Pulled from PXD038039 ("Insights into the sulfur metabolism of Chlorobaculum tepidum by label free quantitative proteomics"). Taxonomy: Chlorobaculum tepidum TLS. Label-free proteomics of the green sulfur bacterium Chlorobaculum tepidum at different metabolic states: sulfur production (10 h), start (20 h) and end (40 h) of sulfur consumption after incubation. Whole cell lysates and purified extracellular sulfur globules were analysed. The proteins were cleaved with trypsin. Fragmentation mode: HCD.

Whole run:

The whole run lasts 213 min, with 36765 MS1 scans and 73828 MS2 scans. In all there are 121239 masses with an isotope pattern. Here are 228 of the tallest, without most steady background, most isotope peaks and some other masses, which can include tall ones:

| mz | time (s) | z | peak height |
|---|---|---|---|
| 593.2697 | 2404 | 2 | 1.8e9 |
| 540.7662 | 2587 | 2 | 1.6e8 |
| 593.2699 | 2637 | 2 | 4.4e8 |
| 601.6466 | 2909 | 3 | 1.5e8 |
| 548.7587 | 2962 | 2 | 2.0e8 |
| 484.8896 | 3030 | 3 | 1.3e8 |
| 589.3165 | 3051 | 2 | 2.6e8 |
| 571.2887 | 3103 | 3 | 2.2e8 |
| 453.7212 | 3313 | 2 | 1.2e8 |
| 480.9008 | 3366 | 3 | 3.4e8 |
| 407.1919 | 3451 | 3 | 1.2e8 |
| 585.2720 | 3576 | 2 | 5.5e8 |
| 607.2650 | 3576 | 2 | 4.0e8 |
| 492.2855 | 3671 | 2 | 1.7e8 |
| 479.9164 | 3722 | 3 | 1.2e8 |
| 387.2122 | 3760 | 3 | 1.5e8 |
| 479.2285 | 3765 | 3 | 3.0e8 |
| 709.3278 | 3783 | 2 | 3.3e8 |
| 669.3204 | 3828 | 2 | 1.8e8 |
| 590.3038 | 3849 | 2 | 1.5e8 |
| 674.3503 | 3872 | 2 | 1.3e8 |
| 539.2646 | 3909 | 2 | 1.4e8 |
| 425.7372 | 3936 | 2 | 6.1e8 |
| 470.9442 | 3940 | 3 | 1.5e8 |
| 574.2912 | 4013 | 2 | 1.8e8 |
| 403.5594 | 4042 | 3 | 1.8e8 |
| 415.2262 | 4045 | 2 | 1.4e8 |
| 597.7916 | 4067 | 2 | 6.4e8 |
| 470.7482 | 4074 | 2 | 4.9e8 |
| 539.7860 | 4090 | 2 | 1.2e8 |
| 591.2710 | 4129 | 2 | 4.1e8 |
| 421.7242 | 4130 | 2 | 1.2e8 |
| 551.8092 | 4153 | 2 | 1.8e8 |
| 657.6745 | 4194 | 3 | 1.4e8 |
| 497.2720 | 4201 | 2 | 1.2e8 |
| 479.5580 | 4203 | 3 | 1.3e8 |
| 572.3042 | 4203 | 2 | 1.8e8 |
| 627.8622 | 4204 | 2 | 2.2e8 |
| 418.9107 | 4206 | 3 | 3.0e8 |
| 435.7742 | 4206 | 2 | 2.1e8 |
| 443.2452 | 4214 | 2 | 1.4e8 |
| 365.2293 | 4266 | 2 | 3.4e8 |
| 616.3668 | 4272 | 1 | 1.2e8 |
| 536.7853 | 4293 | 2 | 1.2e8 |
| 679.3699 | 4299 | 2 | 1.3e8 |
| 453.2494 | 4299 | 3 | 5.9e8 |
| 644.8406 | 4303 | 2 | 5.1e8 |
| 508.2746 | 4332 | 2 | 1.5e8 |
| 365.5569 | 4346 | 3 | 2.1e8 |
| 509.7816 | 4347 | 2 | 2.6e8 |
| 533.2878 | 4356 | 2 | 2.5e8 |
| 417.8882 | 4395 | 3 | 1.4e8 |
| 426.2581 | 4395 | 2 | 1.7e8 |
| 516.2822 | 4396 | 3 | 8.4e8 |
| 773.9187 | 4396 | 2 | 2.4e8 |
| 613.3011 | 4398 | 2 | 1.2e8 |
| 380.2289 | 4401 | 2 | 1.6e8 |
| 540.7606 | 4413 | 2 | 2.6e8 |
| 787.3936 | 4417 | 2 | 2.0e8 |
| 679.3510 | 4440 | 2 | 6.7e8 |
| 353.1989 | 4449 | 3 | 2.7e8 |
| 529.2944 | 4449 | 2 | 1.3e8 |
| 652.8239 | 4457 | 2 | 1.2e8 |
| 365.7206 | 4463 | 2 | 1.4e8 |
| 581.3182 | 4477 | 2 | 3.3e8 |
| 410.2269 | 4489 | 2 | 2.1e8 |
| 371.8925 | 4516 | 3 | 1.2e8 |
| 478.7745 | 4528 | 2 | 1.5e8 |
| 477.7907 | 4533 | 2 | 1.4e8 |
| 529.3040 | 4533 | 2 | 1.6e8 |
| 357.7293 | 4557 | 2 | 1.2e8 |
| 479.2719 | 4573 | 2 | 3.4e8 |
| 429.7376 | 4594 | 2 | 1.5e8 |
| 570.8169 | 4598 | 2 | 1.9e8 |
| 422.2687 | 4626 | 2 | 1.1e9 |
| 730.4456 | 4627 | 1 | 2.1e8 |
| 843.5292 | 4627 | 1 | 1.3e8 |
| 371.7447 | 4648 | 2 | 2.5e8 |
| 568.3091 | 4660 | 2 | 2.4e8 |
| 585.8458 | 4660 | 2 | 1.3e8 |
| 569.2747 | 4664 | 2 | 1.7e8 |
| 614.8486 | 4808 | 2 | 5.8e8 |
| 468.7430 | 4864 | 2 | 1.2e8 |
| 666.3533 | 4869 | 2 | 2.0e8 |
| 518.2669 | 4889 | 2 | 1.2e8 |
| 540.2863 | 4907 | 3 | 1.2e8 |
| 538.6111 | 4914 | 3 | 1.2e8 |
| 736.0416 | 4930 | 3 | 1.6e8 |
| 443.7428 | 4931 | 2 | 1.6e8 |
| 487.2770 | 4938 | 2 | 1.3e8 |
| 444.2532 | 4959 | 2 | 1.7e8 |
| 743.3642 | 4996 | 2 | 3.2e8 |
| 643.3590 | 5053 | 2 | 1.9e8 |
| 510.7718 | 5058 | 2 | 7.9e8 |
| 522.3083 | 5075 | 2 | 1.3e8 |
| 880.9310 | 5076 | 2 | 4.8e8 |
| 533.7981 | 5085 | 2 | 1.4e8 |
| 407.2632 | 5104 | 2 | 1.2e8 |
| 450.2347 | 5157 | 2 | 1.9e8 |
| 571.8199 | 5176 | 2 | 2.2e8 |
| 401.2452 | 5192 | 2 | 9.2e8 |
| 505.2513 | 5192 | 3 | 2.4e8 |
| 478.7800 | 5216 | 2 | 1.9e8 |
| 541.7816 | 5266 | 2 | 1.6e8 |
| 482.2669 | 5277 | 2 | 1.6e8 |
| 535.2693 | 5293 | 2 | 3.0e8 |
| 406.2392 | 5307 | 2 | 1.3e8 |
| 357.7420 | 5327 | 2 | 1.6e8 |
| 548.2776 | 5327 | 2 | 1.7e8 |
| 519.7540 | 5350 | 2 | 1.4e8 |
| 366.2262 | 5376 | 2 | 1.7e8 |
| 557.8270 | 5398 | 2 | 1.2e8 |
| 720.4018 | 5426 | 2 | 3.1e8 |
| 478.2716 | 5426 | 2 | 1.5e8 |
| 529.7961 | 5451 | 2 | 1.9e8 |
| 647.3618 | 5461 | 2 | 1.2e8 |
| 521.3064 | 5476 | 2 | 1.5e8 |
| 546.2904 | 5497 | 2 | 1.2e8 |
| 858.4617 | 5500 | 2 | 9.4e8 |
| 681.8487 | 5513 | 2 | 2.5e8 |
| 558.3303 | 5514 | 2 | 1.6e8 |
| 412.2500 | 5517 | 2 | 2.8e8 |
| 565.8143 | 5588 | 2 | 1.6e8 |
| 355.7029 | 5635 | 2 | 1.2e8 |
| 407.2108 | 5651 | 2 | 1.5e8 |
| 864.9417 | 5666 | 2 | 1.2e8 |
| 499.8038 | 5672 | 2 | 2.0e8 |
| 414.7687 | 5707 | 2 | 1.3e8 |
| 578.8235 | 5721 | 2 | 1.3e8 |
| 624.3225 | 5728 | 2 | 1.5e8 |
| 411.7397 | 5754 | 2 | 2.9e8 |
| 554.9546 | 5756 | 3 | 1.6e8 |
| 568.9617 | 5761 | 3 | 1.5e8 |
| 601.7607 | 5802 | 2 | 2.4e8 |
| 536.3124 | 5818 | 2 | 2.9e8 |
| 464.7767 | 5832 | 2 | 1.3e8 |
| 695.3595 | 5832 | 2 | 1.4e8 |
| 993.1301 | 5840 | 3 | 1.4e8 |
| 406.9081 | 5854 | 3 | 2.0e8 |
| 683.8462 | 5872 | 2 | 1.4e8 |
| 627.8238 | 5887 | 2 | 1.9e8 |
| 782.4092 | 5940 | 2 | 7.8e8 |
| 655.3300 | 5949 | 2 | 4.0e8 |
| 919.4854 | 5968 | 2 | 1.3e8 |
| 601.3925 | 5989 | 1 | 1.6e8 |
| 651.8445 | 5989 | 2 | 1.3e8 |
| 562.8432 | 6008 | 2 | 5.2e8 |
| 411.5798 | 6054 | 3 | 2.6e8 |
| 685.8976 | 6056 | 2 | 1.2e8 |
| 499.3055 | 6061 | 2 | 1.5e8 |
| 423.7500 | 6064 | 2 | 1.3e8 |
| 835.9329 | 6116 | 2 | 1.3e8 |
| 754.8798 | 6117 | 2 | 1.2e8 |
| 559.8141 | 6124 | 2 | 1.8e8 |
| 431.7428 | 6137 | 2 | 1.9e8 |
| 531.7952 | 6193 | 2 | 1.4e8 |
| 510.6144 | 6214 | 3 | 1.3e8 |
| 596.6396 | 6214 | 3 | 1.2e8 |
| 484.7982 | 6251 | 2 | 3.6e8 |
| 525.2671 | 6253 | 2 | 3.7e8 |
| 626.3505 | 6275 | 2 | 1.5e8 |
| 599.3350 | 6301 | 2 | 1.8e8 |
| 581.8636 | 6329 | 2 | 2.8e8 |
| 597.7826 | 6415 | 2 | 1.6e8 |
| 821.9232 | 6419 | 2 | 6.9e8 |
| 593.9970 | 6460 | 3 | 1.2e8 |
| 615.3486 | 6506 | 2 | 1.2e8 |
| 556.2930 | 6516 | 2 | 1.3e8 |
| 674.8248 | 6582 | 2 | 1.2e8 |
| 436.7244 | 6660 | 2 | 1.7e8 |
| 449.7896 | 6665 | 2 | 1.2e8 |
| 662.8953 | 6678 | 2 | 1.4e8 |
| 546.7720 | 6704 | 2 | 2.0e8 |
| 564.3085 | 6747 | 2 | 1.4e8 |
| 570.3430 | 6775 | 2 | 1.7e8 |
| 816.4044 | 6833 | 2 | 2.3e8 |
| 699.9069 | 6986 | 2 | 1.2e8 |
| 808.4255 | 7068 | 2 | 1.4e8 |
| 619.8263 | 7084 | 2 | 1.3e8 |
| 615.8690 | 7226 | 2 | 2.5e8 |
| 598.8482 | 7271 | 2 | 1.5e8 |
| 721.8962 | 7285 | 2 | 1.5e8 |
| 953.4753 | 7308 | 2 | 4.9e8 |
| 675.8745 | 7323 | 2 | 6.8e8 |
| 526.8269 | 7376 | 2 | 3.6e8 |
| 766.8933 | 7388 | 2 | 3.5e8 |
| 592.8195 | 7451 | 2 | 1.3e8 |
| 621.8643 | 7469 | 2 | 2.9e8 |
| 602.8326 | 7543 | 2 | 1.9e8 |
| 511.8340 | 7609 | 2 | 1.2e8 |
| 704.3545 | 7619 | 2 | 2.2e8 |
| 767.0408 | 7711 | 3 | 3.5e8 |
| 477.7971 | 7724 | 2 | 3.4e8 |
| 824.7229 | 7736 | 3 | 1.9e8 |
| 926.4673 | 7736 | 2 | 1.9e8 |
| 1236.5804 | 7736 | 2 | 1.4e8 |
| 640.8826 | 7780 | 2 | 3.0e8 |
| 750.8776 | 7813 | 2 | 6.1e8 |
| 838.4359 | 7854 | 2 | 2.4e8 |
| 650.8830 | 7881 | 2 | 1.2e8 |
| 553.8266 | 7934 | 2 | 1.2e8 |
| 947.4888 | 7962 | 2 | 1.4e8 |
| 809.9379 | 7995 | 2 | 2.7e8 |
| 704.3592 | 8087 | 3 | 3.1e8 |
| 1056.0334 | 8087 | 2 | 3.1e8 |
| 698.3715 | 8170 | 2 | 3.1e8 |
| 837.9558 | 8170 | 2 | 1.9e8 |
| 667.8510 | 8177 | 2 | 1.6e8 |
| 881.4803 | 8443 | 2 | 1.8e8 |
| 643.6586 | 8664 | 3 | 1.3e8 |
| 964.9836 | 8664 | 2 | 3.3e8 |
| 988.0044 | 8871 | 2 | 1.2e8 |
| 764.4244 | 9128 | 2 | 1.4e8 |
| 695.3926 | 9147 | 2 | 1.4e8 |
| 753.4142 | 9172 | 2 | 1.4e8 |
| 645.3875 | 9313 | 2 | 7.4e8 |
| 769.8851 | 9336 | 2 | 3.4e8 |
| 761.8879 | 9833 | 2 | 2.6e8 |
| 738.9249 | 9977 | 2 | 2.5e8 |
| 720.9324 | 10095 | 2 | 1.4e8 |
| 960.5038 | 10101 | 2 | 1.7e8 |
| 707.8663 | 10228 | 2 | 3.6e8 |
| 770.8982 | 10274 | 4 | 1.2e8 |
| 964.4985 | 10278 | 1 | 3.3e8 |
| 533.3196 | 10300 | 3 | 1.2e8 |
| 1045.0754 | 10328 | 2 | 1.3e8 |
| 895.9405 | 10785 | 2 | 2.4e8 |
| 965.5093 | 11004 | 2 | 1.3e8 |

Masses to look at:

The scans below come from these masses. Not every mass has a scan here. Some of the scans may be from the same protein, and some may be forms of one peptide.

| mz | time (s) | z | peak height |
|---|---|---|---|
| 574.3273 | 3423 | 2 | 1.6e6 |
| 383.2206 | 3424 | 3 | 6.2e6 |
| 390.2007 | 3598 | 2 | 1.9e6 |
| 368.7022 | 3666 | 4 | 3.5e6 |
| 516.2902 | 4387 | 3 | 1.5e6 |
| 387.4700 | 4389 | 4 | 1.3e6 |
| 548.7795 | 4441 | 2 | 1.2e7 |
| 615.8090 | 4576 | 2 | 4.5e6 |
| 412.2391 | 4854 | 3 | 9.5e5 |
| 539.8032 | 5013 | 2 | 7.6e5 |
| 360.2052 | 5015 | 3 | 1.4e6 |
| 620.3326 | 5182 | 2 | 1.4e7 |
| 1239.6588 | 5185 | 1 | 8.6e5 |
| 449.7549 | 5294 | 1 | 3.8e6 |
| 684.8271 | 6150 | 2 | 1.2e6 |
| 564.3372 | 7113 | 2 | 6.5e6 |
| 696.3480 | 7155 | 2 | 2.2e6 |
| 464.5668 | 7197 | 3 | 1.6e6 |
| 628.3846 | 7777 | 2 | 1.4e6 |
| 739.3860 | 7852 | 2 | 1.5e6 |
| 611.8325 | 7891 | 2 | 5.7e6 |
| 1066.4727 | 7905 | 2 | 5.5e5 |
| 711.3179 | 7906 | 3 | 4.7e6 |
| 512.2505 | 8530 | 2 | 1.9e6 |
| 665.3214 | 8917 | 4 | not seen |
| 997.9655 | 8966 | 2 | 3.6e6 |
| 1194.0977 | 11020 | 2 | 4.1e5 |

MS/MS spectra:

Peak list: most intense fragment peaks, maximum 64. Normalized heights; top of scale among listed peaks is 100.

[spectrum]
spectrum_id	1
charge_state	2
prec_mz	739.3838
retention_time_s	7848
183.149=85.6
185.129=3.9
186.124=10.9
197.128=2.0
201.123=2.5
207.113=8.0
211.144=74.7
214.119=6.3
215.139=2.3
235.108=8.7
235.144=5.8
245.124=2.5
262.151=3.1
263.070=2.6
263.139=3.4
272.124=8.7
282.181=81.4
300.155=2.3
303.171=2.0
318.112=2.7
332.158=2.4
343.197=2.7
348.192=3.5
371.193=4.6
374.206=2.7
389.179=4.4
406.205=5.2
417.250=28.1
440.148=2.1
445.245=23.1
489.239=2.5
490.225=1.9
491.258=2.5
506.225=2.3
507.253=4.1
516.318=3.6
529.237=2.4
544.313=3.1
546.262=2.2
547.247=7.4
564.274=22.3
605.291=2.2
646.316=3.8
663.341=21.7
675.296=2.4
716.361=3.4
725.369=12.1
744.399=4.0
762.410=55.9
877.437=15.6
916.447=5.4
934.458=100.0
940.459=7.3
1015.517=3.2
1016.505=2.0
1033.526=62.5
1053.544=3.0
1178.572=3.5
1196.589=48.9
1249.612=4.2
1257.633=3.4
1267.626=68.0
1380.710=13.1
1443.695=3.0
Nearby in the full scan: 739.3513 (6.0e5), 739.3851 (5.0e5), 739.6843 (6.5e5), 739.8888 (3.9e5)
Proposed peptide: none found
A peptide near this m/z would explain some peaks: NVMADLEADGFISQPHTSAGR [z=3] - b2 214.119, y5 491.258, y7 725.369, y9 940.459, y10 1053.544, y12 1257.633, y14 1443.695

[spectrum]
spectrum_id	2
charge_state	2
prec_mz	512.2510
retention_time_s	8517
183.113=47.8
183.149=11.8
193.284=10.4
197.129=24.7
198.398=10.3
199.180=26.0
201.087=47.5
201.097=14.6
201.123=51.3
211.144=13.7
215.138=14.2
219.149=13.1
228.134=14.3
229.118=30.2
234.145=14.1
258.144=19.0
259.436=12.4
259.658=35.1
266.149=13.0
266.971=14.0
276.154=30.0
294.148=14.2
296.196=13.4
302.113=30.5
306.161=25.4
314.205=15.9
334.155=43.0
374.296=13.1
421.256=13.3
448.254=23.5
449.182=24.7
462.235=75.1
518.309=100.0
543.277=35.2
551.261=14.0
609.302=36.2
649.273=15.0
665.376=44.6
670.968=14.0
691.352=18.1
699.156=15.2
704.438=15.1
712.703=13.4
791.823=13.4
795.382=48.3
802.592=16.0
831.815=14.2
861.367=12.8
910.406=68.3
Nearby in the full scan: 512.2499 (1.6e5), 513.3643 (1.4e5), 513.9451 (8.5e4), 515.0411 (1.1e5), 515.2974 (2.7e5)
Proposed peptide: LDWFWEK
Estimated probability: 0.99
From: Uncharacterized protein (CT0213, Q8KFV7)
What each peak is:
276.154 y2
462.235 y3
609.302 y4
795.382 y5
910.406 y6
229.118 b2
258.144 y2-H2O
201.123 a2
449.182 int(DWF)
649.273 int(WFWE)

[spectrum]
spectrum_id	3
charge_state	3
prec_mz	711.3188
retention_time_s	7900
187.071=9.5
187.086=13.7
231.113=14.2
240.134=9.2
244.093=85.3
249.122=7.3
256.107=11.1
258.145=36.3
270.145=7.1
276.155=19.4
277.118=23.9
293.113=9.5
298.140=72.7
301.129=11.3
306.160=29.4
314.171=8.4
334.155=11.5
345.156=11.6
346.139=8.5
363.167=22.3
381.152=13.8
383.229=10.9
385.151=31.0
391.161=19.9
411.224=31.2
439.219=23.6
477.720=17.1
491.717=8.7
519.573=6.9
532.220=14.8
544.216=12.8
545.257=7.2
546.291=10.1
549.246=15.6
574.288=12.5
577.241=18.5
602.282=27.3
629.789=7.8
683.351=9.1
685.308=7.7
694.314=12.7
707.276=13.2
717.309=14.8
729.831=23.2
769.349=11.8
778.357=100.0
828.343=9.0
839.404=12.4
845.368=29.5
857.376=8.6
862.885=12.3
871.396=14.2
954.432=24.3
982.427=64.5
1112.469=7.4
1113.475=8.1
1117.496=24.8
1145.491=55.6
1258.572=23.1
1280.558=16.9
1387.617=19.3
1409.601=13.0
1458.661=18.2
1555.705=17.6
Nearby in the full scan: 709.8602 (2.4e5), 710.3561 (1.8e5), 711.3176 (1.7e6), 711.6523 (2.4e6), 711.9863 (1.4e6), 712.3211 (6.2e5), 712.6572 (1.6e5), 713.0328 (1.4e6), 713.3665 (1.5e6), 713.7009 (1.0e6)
Proposed peptide: GGEFWPAELYHQDYYEK
Estimated probability: 0.99
From: Peptide methionine sulfoxide reductase MsrA (msrA, Q8KCX9)
What each peak is:
276.155 y2
439.219 y3
602.282 y4
717.309 y5
845.368 y6
982.427 y7
491.717 y7++
1145.491 y8
1258.572 y9
629.789 y9++
1387.617 y10
694.314 y10++
1458.661 y11
729.831 y11++
1555.705 y12
778.357 y12++
871.396 y13++
244.093 b3
391.161 b4
577.241 b5
258.145 y2-H2O
828.343 y6-NH3
685.308 y10-H2O++
769.349 y12-H2O++
862.885 y13-NH3++
363.167 a4
549.246 a5
187.071 int(GE)
249.122 int(EF-CO)
277.118 int(EF)
293.113 int(YE)
298.140 int(PAE)
301.129 int(YH)
306.160 int(FW-CO)
314.171 int(AEL)
334.155 int(FW)
381.152 int(HQD)
411.224 int(PAEL)
544.216 int(YHQD)
574.288 int(PAELY)

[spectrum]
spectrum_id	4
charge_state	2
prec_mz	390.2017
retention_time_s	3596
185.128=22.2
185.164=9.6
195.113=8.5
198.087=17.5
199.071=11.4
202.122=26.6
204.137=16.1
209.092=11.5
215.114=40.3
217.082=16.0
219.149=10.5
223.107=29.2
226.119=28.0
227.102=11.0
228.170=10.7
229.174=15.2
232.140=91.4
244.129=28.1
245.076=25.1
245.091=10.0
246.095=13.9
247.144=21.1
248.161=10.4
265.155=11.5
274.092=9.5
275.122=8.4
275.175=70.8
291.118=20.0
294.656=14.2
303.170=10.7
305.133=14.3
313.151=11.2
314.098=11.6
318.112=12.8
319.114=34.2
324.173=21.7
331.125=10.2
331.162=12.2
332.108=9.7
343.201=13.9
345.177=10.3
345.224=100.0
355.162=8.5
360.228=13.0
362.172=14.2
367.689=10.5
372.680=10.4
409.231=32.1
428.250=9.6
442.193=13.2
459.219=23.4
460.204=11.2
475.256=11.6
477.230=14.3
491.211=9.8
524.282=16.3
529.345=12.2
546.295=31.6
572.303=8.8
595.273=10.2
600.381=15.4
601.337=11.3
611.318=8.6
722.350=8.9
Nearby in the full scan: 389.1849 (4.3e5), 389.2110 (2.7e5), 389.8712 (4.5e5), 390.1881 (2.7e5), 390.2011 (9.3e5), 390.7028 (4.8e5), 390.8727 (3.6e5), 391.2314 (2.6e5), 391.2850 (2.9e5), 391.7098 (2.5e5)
Proposed peptide: no confident match

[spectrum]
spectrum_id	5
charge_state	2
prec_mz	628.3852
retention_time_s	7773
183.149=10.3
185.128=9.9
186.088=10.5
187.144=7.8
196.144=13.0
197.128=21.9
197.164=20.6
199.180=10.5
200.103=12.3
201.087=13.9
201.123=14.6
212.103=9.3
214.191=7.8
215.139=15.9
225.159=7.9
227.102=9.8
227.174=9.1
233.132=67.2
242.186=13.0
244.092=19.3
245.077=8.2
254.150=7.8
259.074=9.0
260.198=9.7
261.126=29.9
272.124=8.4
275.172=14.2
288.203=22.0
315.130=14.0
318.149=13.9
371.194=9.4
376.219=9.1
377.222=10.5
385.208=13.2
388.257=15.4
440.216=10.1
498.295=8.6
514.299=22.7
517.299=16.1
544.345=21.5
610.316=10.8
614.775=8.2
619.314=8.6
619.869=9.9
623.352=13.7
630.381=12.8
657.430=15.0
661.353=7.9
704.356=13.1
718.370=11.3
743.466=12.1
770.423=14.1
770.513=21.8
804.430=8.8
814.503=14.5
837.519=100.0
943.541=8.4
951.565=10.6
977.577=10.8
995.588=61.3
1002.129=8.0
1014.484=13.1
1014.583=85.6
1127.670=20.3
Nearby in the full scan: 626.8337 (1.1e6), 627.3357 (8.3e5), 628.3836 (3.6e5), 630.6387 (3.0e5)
Proposed peptide: KIAEALIEQLK
Estimated probability: 0.99
From: Peptide methionine sulfoxide reductase MsrA (msrA, Q8KCX9)
What each peak is:
260.198 y2
388.257 y3
517.299 y4
630.381 y5
743.466 y6
814.503 y7
943.541 y8
1014.583 y9
1127.670 y10
242.186 b2
225.159 b2-NH3
214.191 a2
619.869 precursor-NH3++
272.124 int(AEA)
371.194 int(IEQ)
385.208 int(IAEA)
Likely also present: M[+15.9949]IGTPILPEIR [z=2] - b2 261.126, y2 288.203, b3 318.149, y4 514.299, y7 837.519, y9 995.588

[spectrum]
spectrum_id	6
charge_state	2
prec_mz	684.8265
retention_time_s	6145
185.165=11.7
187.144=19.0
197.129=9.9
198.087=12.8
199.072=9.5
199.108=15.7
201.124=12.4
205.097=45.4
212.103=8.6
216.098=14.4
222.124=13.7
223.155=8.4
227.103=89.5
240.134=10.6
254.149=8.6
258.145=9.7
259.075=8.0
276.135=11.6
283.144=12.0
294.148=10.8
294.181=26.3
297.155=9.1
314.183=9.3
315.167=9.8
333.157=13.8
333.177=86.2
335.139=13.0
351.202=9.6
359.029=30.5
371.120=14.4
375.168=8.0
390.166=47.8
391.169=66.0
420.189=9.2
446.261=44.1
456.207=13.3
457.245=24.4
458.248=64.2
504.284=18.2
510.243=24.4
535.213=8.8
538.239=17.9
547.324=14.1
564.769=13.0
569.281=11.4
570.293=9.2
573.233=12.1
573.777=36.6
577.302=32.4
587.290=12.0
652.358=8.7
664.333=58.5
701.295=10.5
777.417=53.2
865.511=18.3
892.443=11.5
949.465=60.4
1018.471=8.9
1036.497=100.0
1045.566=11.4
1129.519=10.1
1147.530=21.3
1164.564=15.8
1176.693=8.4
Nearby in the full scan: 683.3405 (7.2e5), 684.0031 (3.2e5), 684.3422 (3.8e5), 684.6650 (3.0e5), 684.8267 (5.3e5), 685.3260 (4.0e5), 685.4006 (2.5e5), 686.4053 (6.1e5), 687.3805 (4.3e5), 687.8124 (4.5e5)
Proposed peptide: GFQSGDLSMIGEK
Estimated probability: 0.99
From: Uncharacterized protein (CT0213, Q8KFV7)
What each peak is:
333.177 y3
446.261 y4
577.302 y5
664.333 y6
777.417 y7
892.443 y8
949.465 y9
1164.564 y11
205.097 b2
333.157 b3
420.189 b4
258.145 y2-H2O
315.167 y3-H2O
510.243 y10-NH3++
1147.530 y11-NH3
573.777 y11-H2O++
1018.471 b10-H2O
198.087 int(QS-H2O)
201.124 int(LS)
216.098 int(QS)
276.135 int(FQ)

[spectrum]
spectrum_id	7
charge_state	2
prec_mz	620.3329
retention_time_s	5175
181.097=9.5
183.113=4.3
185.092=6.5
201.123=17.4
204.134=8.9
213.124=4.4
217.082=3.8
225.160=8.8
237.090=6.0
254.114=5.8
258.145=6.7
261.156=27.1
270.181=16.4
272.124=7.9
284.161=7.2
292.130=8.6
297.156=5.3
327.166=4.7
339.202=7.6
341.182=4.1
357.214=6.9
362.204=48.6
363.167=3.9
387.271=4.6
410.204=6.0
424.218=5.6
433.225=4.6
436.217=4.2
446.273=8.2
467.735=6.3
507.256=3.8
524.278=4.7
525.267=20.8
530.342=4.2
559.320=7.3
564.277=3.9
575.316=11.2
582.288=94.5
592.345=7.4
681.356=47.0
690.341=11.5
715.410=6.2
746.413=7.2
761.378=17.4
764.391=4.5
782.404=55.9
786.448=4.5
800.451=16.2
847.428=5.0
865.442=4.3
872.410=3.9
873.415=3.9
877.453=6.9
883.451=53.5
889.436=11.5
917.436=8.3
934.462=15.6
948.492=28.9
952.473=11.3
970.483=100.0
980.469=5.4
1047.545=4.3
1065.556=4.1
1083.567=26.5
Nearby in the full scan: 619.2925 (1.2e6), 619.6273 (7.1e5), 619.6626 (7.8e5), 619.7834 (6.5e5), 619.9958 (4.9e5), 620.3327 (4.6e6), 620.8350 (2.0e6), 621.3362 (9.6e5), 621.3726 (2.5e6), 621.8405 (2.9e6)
Proposed peptide: GVLSTTVGYTGGK
Estimated probability: 0.99
From: Peptide methionine sulfoxide reductase MsrA (msrA, Q8KCX9)
What each peak is:
204.134 y2
261.156 y3
362.204 y4
525.267 y5
582.288 y6
681.356 y7
341.182 y7++
782.404 y8
883.451 y9
970.483 y10
1083.567 y11
270.181 b3
357.214 b4
507.256 y5-H2O
564.277 y6-H2O
764.391 y8-H2O
865.442 y9-H2O
433.225 y9-H2O++
952.473 y10-H2O
1065.556 y11-H2O
339.202 b4-H2O
183.113 int(LS-H2O)
201.123 int(LS)
258.145 int(TVG)
Likely also present: LM[+15.9949]AHDENNEAGVGDLVR [z=3] - y3 387.271, y5 559.320, y7 715.410, y8 786.448

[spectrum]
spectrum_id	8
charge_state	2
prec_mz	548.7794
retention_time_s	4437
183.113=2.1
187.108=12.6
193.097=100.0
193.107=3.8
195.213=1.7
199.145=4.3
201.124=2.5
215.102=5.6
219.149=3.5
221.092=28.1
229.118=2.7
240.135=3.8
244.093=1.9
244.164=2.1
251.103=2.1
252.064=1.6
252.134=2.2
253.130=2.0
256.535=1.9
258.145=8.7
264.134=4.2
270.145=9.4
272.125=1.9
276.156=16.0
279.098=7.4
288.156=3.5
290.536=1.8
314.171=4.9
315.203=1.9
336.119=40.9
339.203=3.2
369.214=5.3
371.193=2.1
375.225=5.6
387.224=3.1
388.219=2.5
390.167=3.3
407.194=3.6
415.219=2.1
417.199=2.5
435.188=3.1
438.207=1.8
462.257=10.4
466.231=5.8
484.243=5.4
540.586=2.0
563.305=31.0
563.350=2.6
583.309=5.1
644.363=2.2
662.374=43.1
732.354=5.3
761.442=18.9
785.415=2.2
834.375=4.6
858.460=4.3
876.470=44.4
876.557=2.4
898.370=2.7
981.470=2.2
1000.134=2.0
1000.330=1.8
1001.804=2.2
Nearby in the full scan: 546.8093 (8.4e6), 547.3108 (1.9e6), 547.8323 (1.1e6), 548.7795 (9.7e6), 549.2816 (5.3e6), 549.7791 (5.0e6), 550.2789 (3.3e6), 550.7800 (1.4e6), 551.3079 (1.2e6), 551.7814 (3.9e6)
Proposed peptide: GYDVVTSVEK
Estimated probability: 0.99
From: Peptide methionine sulfoxide reductase MsrA (msrA, Q8KCX9)
What each peak is:
276.156 y2
375.225 y3
462.257 y4
563.305 y5
662.374 y6
761.442 y7
876.470 y8
221.092 b2
336.119 b3
435.188 b4
258.145 y2-H2O
644.363 y6-H2O
858.460 y8-H2O
193.097 a2
407.194 a4
183.113 int(VT-H2O)
187.108 int(SV)
199.145 int(VV)
201.124 int(VT)
215.102 int(DV)
229.118 int(VE)
251.103 int(YD-CO)
270.145 int(VTS-H2O)
279.098 int(YD)
288.156 int(VTS)
314.171 int(DVV)
387.224 int(VVTS)
415.219 int(DVVT)
417.199 int(TSVE)

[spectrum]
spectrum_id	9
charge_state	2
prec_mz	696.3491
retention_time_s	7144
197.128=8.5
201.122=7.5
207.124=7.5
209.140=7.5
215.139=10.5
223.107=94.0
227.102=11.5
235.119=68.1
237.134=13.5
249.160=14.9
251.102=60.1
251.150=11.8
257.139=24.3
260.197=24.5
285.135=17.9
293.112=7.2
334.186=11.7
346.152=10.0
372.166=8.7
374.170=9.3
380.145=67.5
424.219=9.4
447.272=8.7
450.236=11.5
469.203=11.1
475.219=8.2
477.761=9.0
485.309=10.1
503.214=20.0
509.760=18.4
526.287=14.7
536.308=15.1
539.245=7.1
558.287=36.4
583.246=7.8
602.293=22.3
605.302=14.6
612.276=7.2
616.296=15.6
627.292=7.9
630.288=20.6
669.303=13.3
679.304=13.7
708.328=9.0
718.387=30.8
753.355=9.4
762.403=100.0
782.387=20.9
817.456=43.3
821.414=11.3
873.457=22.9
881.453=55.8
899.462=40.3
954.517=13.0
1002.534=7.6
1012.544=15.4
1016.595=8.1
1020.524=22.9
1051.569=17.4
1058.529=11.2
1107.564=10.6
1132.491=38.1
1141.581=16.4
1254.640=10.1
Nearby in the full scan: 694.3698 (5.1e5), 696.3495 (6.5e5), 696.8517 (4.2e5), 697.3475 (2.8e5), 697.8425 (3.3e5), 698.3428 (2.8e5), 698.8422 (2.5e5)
Proposed peptide: HFNDLILDNYK
Estimated probability: 0.90
From: Uncharacterized protein (CT0213, Q8KFV7)
What each peak is:
424.219 y3
539.245 y4
1107.564 y9
1254.640 y10
285.135 b2
627.292 b5
257.139 a2

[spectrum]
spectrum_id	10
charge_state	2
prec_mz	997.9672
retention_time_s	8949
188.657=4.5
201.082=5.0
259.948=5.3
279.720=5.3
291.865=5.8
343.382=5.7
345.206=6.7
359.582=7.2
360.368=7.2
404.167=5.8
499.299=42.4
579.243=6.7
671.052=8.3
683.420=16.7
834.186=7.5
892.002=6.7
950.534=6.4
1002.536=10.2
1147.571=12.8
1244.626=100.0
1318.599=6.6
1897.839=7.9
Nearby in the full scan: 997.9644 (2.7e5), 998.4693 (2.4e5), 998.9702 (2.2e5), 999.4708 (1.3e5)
Proposed peptide: FDSGTGWPSFDDAIPGAVR
Estimated probability: 0.60
From: Peptide methionine sulfoxide reductase MsrA (msrA, Q8KCX9), if the peptide is right
What each peak is:
499.299 y5
683.420 y7
1147.571 y11
1244.626 y12

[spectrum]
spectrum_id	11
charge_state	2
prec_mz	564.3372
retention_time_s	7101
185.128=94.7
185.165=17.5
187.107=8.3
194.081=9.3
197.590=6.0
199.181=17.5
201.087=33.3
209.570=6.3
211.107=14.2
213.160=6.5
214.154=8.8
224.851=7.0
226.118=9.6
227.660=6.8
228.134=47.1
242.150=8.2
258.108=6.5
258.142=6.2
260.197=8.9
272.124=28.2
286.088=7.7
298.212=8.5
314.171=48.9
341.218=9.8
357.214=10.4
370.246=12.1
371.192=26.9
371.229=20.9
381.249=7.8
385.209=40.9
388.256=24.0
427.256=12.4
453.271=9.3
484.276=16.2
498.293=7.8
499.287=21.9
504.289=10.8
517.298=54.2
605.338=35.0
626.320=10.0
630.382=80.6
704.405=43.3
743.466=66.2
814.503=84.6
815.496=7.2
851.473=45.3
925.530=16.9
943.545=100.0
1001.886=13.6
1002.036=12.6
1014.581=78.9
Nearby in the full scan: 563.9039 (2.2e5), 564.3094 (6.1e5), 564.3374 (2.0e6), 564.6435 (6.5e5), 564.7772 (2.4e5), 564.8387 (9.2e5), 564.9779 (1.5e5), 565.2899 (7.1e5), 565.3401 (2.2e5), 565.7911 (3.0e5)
Against scan 5, the neutral mass is about 128.10 Da lighter. The peaks in common include that scan's y2, y3, y4, y5, y6, y7, y8 and y9.
Proposed peptide: IAEALIEQLK
Estimated probability: 0.99
From: Peptide methionine sulfoxide reductase MsrA (msrA, Q8KCX9)
What each peak is:
260.197 y2
388.256 y3
517.298 y4
630.382 y5
743.466 y6
814.503 y7
943.545 y8
1014.581 y9
185.128 b2
314.171 b3
385.209 b4
498.293 b5
370.246 y3-H2O
371.229 y3-NH3
499.287 y4-H2O
925.530 y8-H2O
357.214 a4
201.087 int(AE)
214.154 int(QL-CO)
242.150 int(QL)
258.108 int(EQ)
272.124 int(AEA)
298.212 int(ALI)
371.192 int(IEQ)
427.256 int(EALI)
484.276 int(LIEQ)
Likely also present: VQLVGDDLFVTNSKR [z=3] - b2 228.134, b3 341.218, y4 504.289, y5 605.338, y6 704.405, y7 851.473

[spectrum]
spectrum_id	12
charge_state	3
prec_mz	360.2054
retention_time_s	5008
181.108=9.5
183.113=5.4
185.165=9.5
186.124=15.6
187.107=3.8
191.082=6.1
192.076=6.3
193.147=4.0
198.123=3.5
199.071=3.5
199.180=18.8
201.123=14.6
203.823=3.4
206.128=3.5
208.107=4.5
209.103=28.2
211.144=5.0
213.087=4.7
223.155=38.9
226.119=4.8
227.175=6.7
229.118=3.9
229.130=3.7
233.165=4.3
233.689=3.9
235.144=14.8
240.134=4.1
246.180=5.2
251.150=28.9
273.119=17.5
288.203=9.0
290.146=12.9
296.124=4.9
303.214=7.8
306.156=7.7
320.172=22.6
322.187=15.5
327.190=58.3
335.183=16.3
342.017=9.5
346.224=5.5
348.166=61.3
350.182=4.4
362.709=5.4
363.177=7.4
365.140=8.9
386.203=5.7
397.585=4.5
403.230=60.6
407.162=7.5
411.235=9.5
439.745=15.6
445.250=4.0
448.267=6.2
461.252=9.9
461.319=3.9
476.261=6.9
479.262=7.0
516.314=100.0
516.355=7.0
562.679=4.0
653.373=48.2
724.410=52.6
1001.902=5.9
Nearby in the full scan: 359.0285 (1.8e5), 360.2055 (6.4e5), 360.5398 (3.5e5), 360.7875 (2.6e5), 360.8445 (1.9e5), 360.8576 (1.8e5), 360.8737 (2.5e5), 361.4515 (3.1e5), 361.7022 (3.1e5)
Proposed peptide: SLGPAHIIDR
Estimated probability: 0.99
From: Uncharacterized protein (CT0213, Q8KFV7)
What each peak is:
290.146 y2
403.230 y3
516.314 y4
653.373 y5
327.190 y5++
724.410 y6
362.709 y6++
411.235 y7++
439.745 y8++
201.123 b2
273.119 y2-NH3
386.203 y3-NH3
183.113 b2-H2O
240.134 b3-H2O
181.108 int(AH-CO)
199.180 int(II-CO)
209.103 int(AH)
223.155 int(HI-CO)
226.119 int(GPA)
227.175 int(II)
229.118 int(ID)
251.150 int(HI)
306.156 int(PAH)
322.187 int(AHI)
363.177 int(GPAH)
479.262 int(HIID)

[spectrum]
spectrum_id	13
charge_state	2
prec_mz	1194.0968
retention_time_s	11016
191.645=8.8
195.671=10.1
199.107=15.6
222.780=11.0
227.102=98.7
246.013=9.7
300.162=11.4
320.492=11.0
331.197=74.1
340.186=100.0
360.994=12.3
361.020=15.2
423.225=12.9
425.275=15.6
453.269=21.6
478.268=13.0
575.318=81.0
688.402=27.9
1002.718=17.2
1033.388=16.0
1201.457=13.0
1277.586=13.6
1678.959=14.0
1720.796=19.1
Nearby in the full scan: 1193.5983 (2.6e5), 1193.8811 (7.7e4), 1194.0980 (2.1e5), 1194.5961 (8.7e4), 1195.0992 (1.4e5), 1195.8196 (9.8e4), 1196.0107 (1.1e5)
Proposed peptide: TIPELIYDGDATFFDIPFPSK at M+1
Estimated probability: 0.60
From: Uncharacterized protein (CT0213, Q8KFV7), if the peptide is right
What each peak is:
331.197 y3
478.268 y4
575.318 y5
688.402 y6
423.225 b4-H2O
340.186 int(IPE)
453.269 int(IPEL)

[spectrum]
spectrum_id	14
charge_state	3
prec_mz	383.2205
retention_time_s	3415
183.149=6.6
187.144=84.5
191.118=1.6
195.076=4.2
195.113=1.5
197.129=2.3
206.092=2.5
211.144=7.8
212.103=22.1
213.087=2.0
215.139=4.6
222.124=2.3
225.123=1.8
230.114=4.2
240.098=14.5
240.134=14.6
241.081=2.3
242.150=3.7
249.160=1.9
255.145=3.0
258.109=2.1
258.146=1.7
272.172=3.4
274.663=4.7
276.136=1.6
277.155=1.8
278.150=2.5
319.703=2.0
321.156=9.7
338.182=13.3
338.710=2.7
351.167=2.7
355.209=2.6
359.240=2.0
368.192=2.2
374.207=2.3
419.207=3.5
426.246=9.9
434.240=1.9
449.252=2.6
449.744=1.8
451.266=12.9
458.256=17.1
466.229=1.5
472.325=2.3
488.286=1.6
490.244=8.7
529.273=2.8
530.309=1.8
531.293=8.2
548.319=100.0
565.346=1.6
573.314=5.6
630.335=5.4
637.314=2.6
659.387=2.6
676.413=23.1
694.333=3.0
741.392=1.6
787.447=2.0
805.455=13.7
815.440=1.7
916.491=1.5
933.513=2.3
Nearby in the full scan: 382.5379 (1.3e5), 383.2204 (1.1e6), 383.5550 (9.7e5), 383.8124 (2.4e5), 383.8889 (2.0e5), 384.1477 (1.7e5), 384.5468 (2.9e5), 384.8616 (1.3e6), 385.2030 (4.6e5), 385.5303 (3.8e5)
Proposed peptide: TLQEKPLYR
Estimated probability: 0.99
From: Uncharacterized protein (CT0213, Q8KFV7)
What each peak is:
338.182 y2
451.266 y3
548.319 y4
274.663 y4++
676.413 y5
338.710 y5++
805.455 y6
933.513 y7
215.139 b2
321.156 y2-NH3
434.240 y3-NH3
530.309 y4-H2O
531.293 y4-NH3
659.387 y5-NH3
787.447 y6-H2O
916.491 y7-NH3
458.256 y7-H2O++
197.129 b2-H2O
187.144 a2
183.149 int(PL-CO)
211.144 int(PL)
230.114 int(QE-CO)
240.098 int(QE-H2O)
240.134 int(EK-H2O)
242.150 int(LQ)
249.160 int(LY-CO)
258.109 int(QE)
258.146 int(EK)
277.155 int(LY)
374.207 int(PLY)

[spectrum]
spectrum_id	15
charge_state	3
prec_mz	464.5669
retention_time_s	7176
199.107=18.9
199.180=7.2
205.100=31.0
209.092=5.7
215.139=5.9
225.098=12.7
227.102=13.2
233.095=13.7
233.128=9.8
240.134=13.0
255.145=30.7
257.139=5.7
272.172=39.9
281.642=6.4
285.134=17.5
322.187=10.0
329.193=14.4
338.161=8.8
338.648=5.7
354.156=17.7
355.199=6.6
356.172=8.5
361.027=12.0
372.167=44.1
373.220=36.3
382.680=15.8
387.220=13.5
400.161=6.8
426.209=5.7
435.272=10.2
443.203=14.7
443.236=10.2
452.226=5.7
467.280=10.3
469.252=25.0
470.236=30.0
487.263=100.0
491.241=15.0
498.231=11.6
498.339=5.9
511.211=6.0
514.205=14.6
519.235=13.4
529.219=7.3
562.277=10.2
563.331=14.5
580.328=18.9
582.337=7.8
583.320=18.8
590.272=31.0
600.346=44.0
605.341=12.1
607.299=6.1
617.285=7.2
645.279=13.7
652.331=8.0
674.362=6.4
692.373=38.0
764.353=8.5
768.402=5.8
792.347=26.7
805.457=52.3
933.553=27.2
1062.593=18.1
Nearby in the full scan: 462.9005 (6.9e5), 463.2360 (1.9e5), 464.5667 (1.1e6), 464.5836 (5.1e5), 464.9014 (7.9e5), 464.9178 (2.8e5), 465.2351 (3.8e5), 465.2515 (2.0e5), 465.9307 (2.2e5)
Proposed peptide: HFNDLILDNYK
Estimated probability: 0.75
From: Uncharacterized protein (CT0213, Q8KFV7), if the peptide is right
What each peak is:
652.331 y5
285.134 b2
514.205 b4
257.139 a2

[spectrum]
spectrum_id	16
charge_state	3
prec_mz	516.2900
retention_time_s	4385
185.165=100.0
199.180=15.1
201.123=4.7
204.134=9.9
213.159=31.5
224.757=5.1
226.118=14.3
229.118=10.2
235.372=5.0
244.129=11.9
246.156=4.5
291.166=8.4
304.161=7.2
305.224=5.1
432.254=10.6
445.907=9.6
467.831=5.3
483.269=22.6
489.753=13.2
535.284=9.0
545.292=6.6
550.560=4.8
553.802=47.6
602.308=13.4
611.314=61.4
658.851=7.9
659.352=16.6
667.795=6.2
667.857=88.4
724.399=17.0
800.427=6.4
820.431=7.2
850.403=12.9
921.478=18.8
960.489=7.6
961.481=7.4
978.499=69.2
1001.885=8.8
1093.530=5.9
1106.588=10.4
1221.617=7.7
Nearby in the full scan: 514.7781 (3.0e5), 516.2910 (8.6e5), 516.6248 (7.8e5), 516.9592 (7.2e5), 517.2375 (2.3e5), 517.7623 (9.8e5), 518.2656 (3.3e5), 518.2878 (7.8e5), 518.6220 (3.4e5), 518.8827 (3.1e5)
Proposed peptide: VIIDKGTERPFSGK
Estimated probability: 0.99
From: Peptide methionine sulfoxide reductase MsrA (msrA, Q8KCX9)
What each peak is:
204.134 y2
291.166 y3
535.284 y5
820.431 y7
921.478 y8
978.499 y9
489.753 y9++
1106.588 y10
553.802 y10++
1221.617 y11
611.314 y11++
667.857 y12++
724.399 y13++
483.269 y13+++
213.159 b2
960.489 y9-H2O
961.481 y9-NH3
545.292 y10-NH3++
602.308 y11-H2O++
658.851 y12-H2O++
185.165 a2
201.123 int(ID-CO)
229.118 int(ID)
244.129 int(DK)

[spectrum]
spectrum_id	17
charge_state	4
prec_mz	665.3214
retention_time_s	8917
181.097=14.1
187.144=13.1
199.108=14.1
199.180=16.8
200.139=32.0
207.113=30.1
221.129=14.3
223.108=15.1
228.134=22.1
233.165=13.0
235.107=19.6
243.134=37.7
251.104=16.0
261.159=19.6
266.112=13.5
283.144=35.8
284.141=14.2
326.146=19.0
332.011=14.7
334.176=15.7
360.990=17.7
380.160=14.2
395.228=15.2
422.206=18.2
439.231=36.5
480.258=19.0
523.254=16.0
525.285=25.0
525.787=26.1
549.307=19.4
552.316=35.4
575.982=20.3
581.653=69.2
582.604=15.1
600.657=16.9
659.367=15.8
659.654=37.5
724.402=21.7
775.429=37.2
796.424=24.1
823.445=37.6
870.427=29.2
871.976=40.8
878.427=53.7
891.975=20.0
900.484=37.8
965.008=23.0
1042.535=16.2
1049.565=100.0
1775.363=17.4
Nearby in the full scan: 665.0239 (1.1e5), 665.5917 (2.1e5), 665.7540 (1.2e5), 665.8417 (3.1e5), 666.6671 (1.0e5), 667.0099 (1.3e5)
Proposed peptide: not identified

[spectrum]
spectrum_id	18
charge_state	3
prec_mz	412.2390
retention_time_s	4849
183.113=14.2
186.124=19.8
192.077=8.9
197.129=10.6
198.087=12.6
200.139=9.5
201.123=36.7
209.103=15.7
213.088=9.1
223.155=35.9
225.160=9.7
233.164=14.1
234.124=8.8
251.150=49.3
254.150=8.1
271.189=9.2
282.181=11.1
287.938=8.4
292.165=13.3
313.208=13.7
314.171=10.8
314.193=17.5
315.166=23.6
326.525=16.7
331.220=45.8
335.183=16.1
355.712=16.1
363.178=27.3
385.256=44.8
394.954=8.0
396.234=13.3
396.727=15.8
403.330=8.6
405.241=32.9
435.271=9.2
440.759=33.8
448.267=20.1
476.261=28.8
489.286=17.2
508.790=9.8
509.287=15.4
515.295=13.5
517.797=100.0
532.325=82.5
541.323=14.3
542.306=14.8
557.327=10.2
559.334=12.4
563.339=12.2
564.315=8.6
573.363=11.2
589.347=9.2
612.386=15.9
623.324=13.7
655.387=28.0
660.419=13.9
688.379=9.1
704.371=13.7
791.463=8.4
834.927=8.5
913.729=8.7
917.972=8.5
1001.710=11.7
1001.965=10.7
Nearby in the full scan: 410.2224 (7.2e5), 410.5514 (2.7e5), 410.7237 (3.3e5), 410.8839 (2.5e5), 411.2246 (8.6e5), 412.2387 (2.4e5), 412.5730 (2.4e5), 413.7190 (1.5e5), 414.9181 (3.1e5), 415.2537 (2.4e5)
Compared with scan 12, this peptide measures about 156.10 Da heavier. Recurring here: scan 12's b2. Moved by the same mass, divided by the ion's charge: scan 12's y3 to 559.334 (y4 here), y5++ to 405.241 (y6++ here), y6++ to 440.759 (y7++ here), y7++ to 489.286 (y8++ here), y8++ to 517.797 (y9++ here).
Proposed peptide: SLGPAHIIDRR
Estimated probability: 0.99
From: Uncharacterized protein (CT0213, Q8KFV7)
What each peak is:
331.220 y2
559.334 y4
405.241 y6++
440.759 y7++
489.286 y8++
326.525 y8+++
517.797 y9++
201.123 b2
313.208 y2-H2O
314.193 y2-NH3
541.323 y4-H2O
542.306 y4-NH3
655.387 y5-NH3
791.463 y6-H2O
396.234 y6-H2O++
396.727 y6-NH3++
508.790 y9-H2O++
509.287 y9-NH3++
183.113 b2-H2O
363.178 int(GPAH)
435.271 int(AHII)
532.325 int(PAHII)

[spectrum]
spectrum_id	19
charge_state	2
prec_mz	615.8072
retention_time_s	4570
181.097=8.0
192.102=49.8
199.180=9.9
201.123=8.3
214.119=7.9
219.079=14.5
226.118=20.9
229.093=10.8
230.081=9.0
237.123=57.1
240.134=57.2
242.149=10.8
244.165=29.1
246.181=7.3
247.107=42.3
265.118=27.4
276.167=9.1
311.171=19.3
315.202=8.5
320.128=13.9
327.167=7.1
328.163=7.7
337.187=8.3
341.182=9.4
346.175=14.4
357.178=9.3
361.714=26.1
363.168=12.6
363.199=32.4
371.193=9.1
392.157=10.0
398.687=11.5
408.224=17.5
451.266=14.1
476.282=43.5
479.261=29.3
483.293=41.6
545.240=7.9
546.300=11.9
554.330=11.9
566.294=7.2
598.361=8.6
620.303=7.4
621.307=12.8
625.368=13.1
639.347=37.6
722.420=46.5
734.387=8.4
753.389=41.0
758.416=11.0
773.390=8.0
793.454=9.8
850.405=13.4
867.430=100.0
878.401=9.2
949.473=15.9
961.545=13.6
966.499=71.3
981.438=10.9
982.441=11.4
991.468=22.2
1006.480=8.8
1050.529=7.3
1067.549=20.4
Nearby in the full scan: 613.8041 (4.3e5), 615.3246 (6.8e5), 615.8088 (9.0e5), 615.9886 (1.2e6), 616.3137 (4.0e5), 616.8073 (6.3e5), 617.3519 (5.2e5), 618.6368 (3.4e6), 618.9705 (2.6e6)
Proposed peptide: YTVNNYISTR
Estimated probability: 0.99
From: Uncharacterized protein (CT0213, Q8KFV7)
What each peak is:
276.167 y2
363.199 y3
476.282 y4
639.347 y5
753.389 y6
867.430 y7
966.499 y8
1067.549 y9
265.118 b2
311.171 y5-H2O++
949.473 y8-NH3
1050.529 y9-NH3
247.107 b2-H2O
346.175 b3-H2O
850.405 b7-H2O
237.123 a2
201.123 int(TV)
214.119 int(VN)
229.093 int(NN)
328.163 int(VNN)
392.157 int(NNY)

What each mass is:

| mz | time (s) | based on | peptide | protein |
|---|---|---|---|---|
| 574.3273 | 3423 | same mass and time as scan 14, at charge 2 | TLQEKPLYR | Uncharacterized protein (Q8KFV7) |
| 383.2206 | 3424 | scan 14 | TLQEKPLYR | Uncharacterized protein (Q8KFV7) |
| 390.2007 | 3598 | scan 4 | unlabelled | - |
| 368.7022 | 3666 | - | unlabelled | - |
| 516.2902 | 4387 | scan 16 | VIIDKGTERPFSGK | msrA |
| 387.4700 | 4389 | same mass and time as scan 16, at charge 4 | VIIDKGTERPFSGK | msrA |
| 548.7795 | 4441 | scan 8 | GYDVVTSVEK | msrA |
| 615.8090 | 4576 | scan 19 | YTVNNYISTR | Uncharacterized protein (Q8KFV7) |
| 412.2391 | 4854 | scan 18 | SLGPAHIIDRR | Uncharacterized protein (Q8KFV7) |
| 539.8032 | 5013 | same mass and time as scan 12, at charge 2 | SLGPAHIIDR | Uncharacterized protein (Q8KFV7) |
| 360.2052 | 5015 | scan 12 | SLGPAHIIDR | Uncharacterized protein (Q8KFV7) |
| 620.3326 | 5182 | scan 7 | GVLSTTVGYTGGK | msrA |
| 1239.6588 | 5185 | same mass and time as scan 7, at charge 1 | GVLSTTVGYTGGK | msrA |
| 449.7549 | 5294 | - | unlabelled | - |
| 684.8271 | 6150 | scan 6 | GFQSGDLSMIGEK | Uncharacterized protein (Q8KFV7) |
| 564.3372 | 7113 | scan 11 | IAEALIEQLK | msrA |
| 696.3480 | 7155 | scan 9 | HFNDLILDNYK | Uncharacterized protein (Q8KFV7) |
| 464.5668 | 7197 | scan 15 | HFNDLILDNYK (uncertain) | Uncharacterized protein (Q8KFV7), if the peptide is right |
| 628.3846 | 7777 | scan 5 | KIAEALIEQLK | msrA |
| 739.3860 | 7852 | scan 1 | unlabelled | - |
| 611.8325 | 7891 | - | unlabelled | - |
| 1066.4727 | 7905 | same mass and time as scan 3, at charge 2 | GGEFWPAELYHQDYYEK | msrA |
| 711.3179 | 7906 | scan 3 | GGEFWPAELYHQDYYEK | msrA |
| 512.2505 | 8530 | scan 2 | LDWFWEK | Uncharacterized protein (Q8KFV7) |
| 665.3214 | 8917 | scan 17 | unlabelled | - |
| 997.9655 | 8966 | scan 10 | FDSGTGWPSFDDAIPGAVR (uncertain) | msrA, if the peptide is right |
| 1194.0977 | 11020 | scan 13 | TIPELIYDGDATFFDIPFPSK at M+1 (uncertain) | Uncharacterized protein (Q8KFV7), if the peptide is right |

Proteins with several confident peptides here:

- Scans 2, 6, 9, 12, 14, 18 and 19: 7 peptides of Uncharacterized protein (CT0213, Q8KFV7). These scans cover residues 107-127, 257-263, 274-284, 299-311 and 349-357 of its 375 residues. Scans 13 and 15 may belong here too.
- Scans 3, 5, 7, 8, 11 and 16: 6 peptides of Peptide methionine sulfoxide reductase MsrA (msrA, Q8KCX9). These scans cover residues 13-26, 148-160, 231-241 and 244-270 of its 284 residues. Scan 10 may belong here too.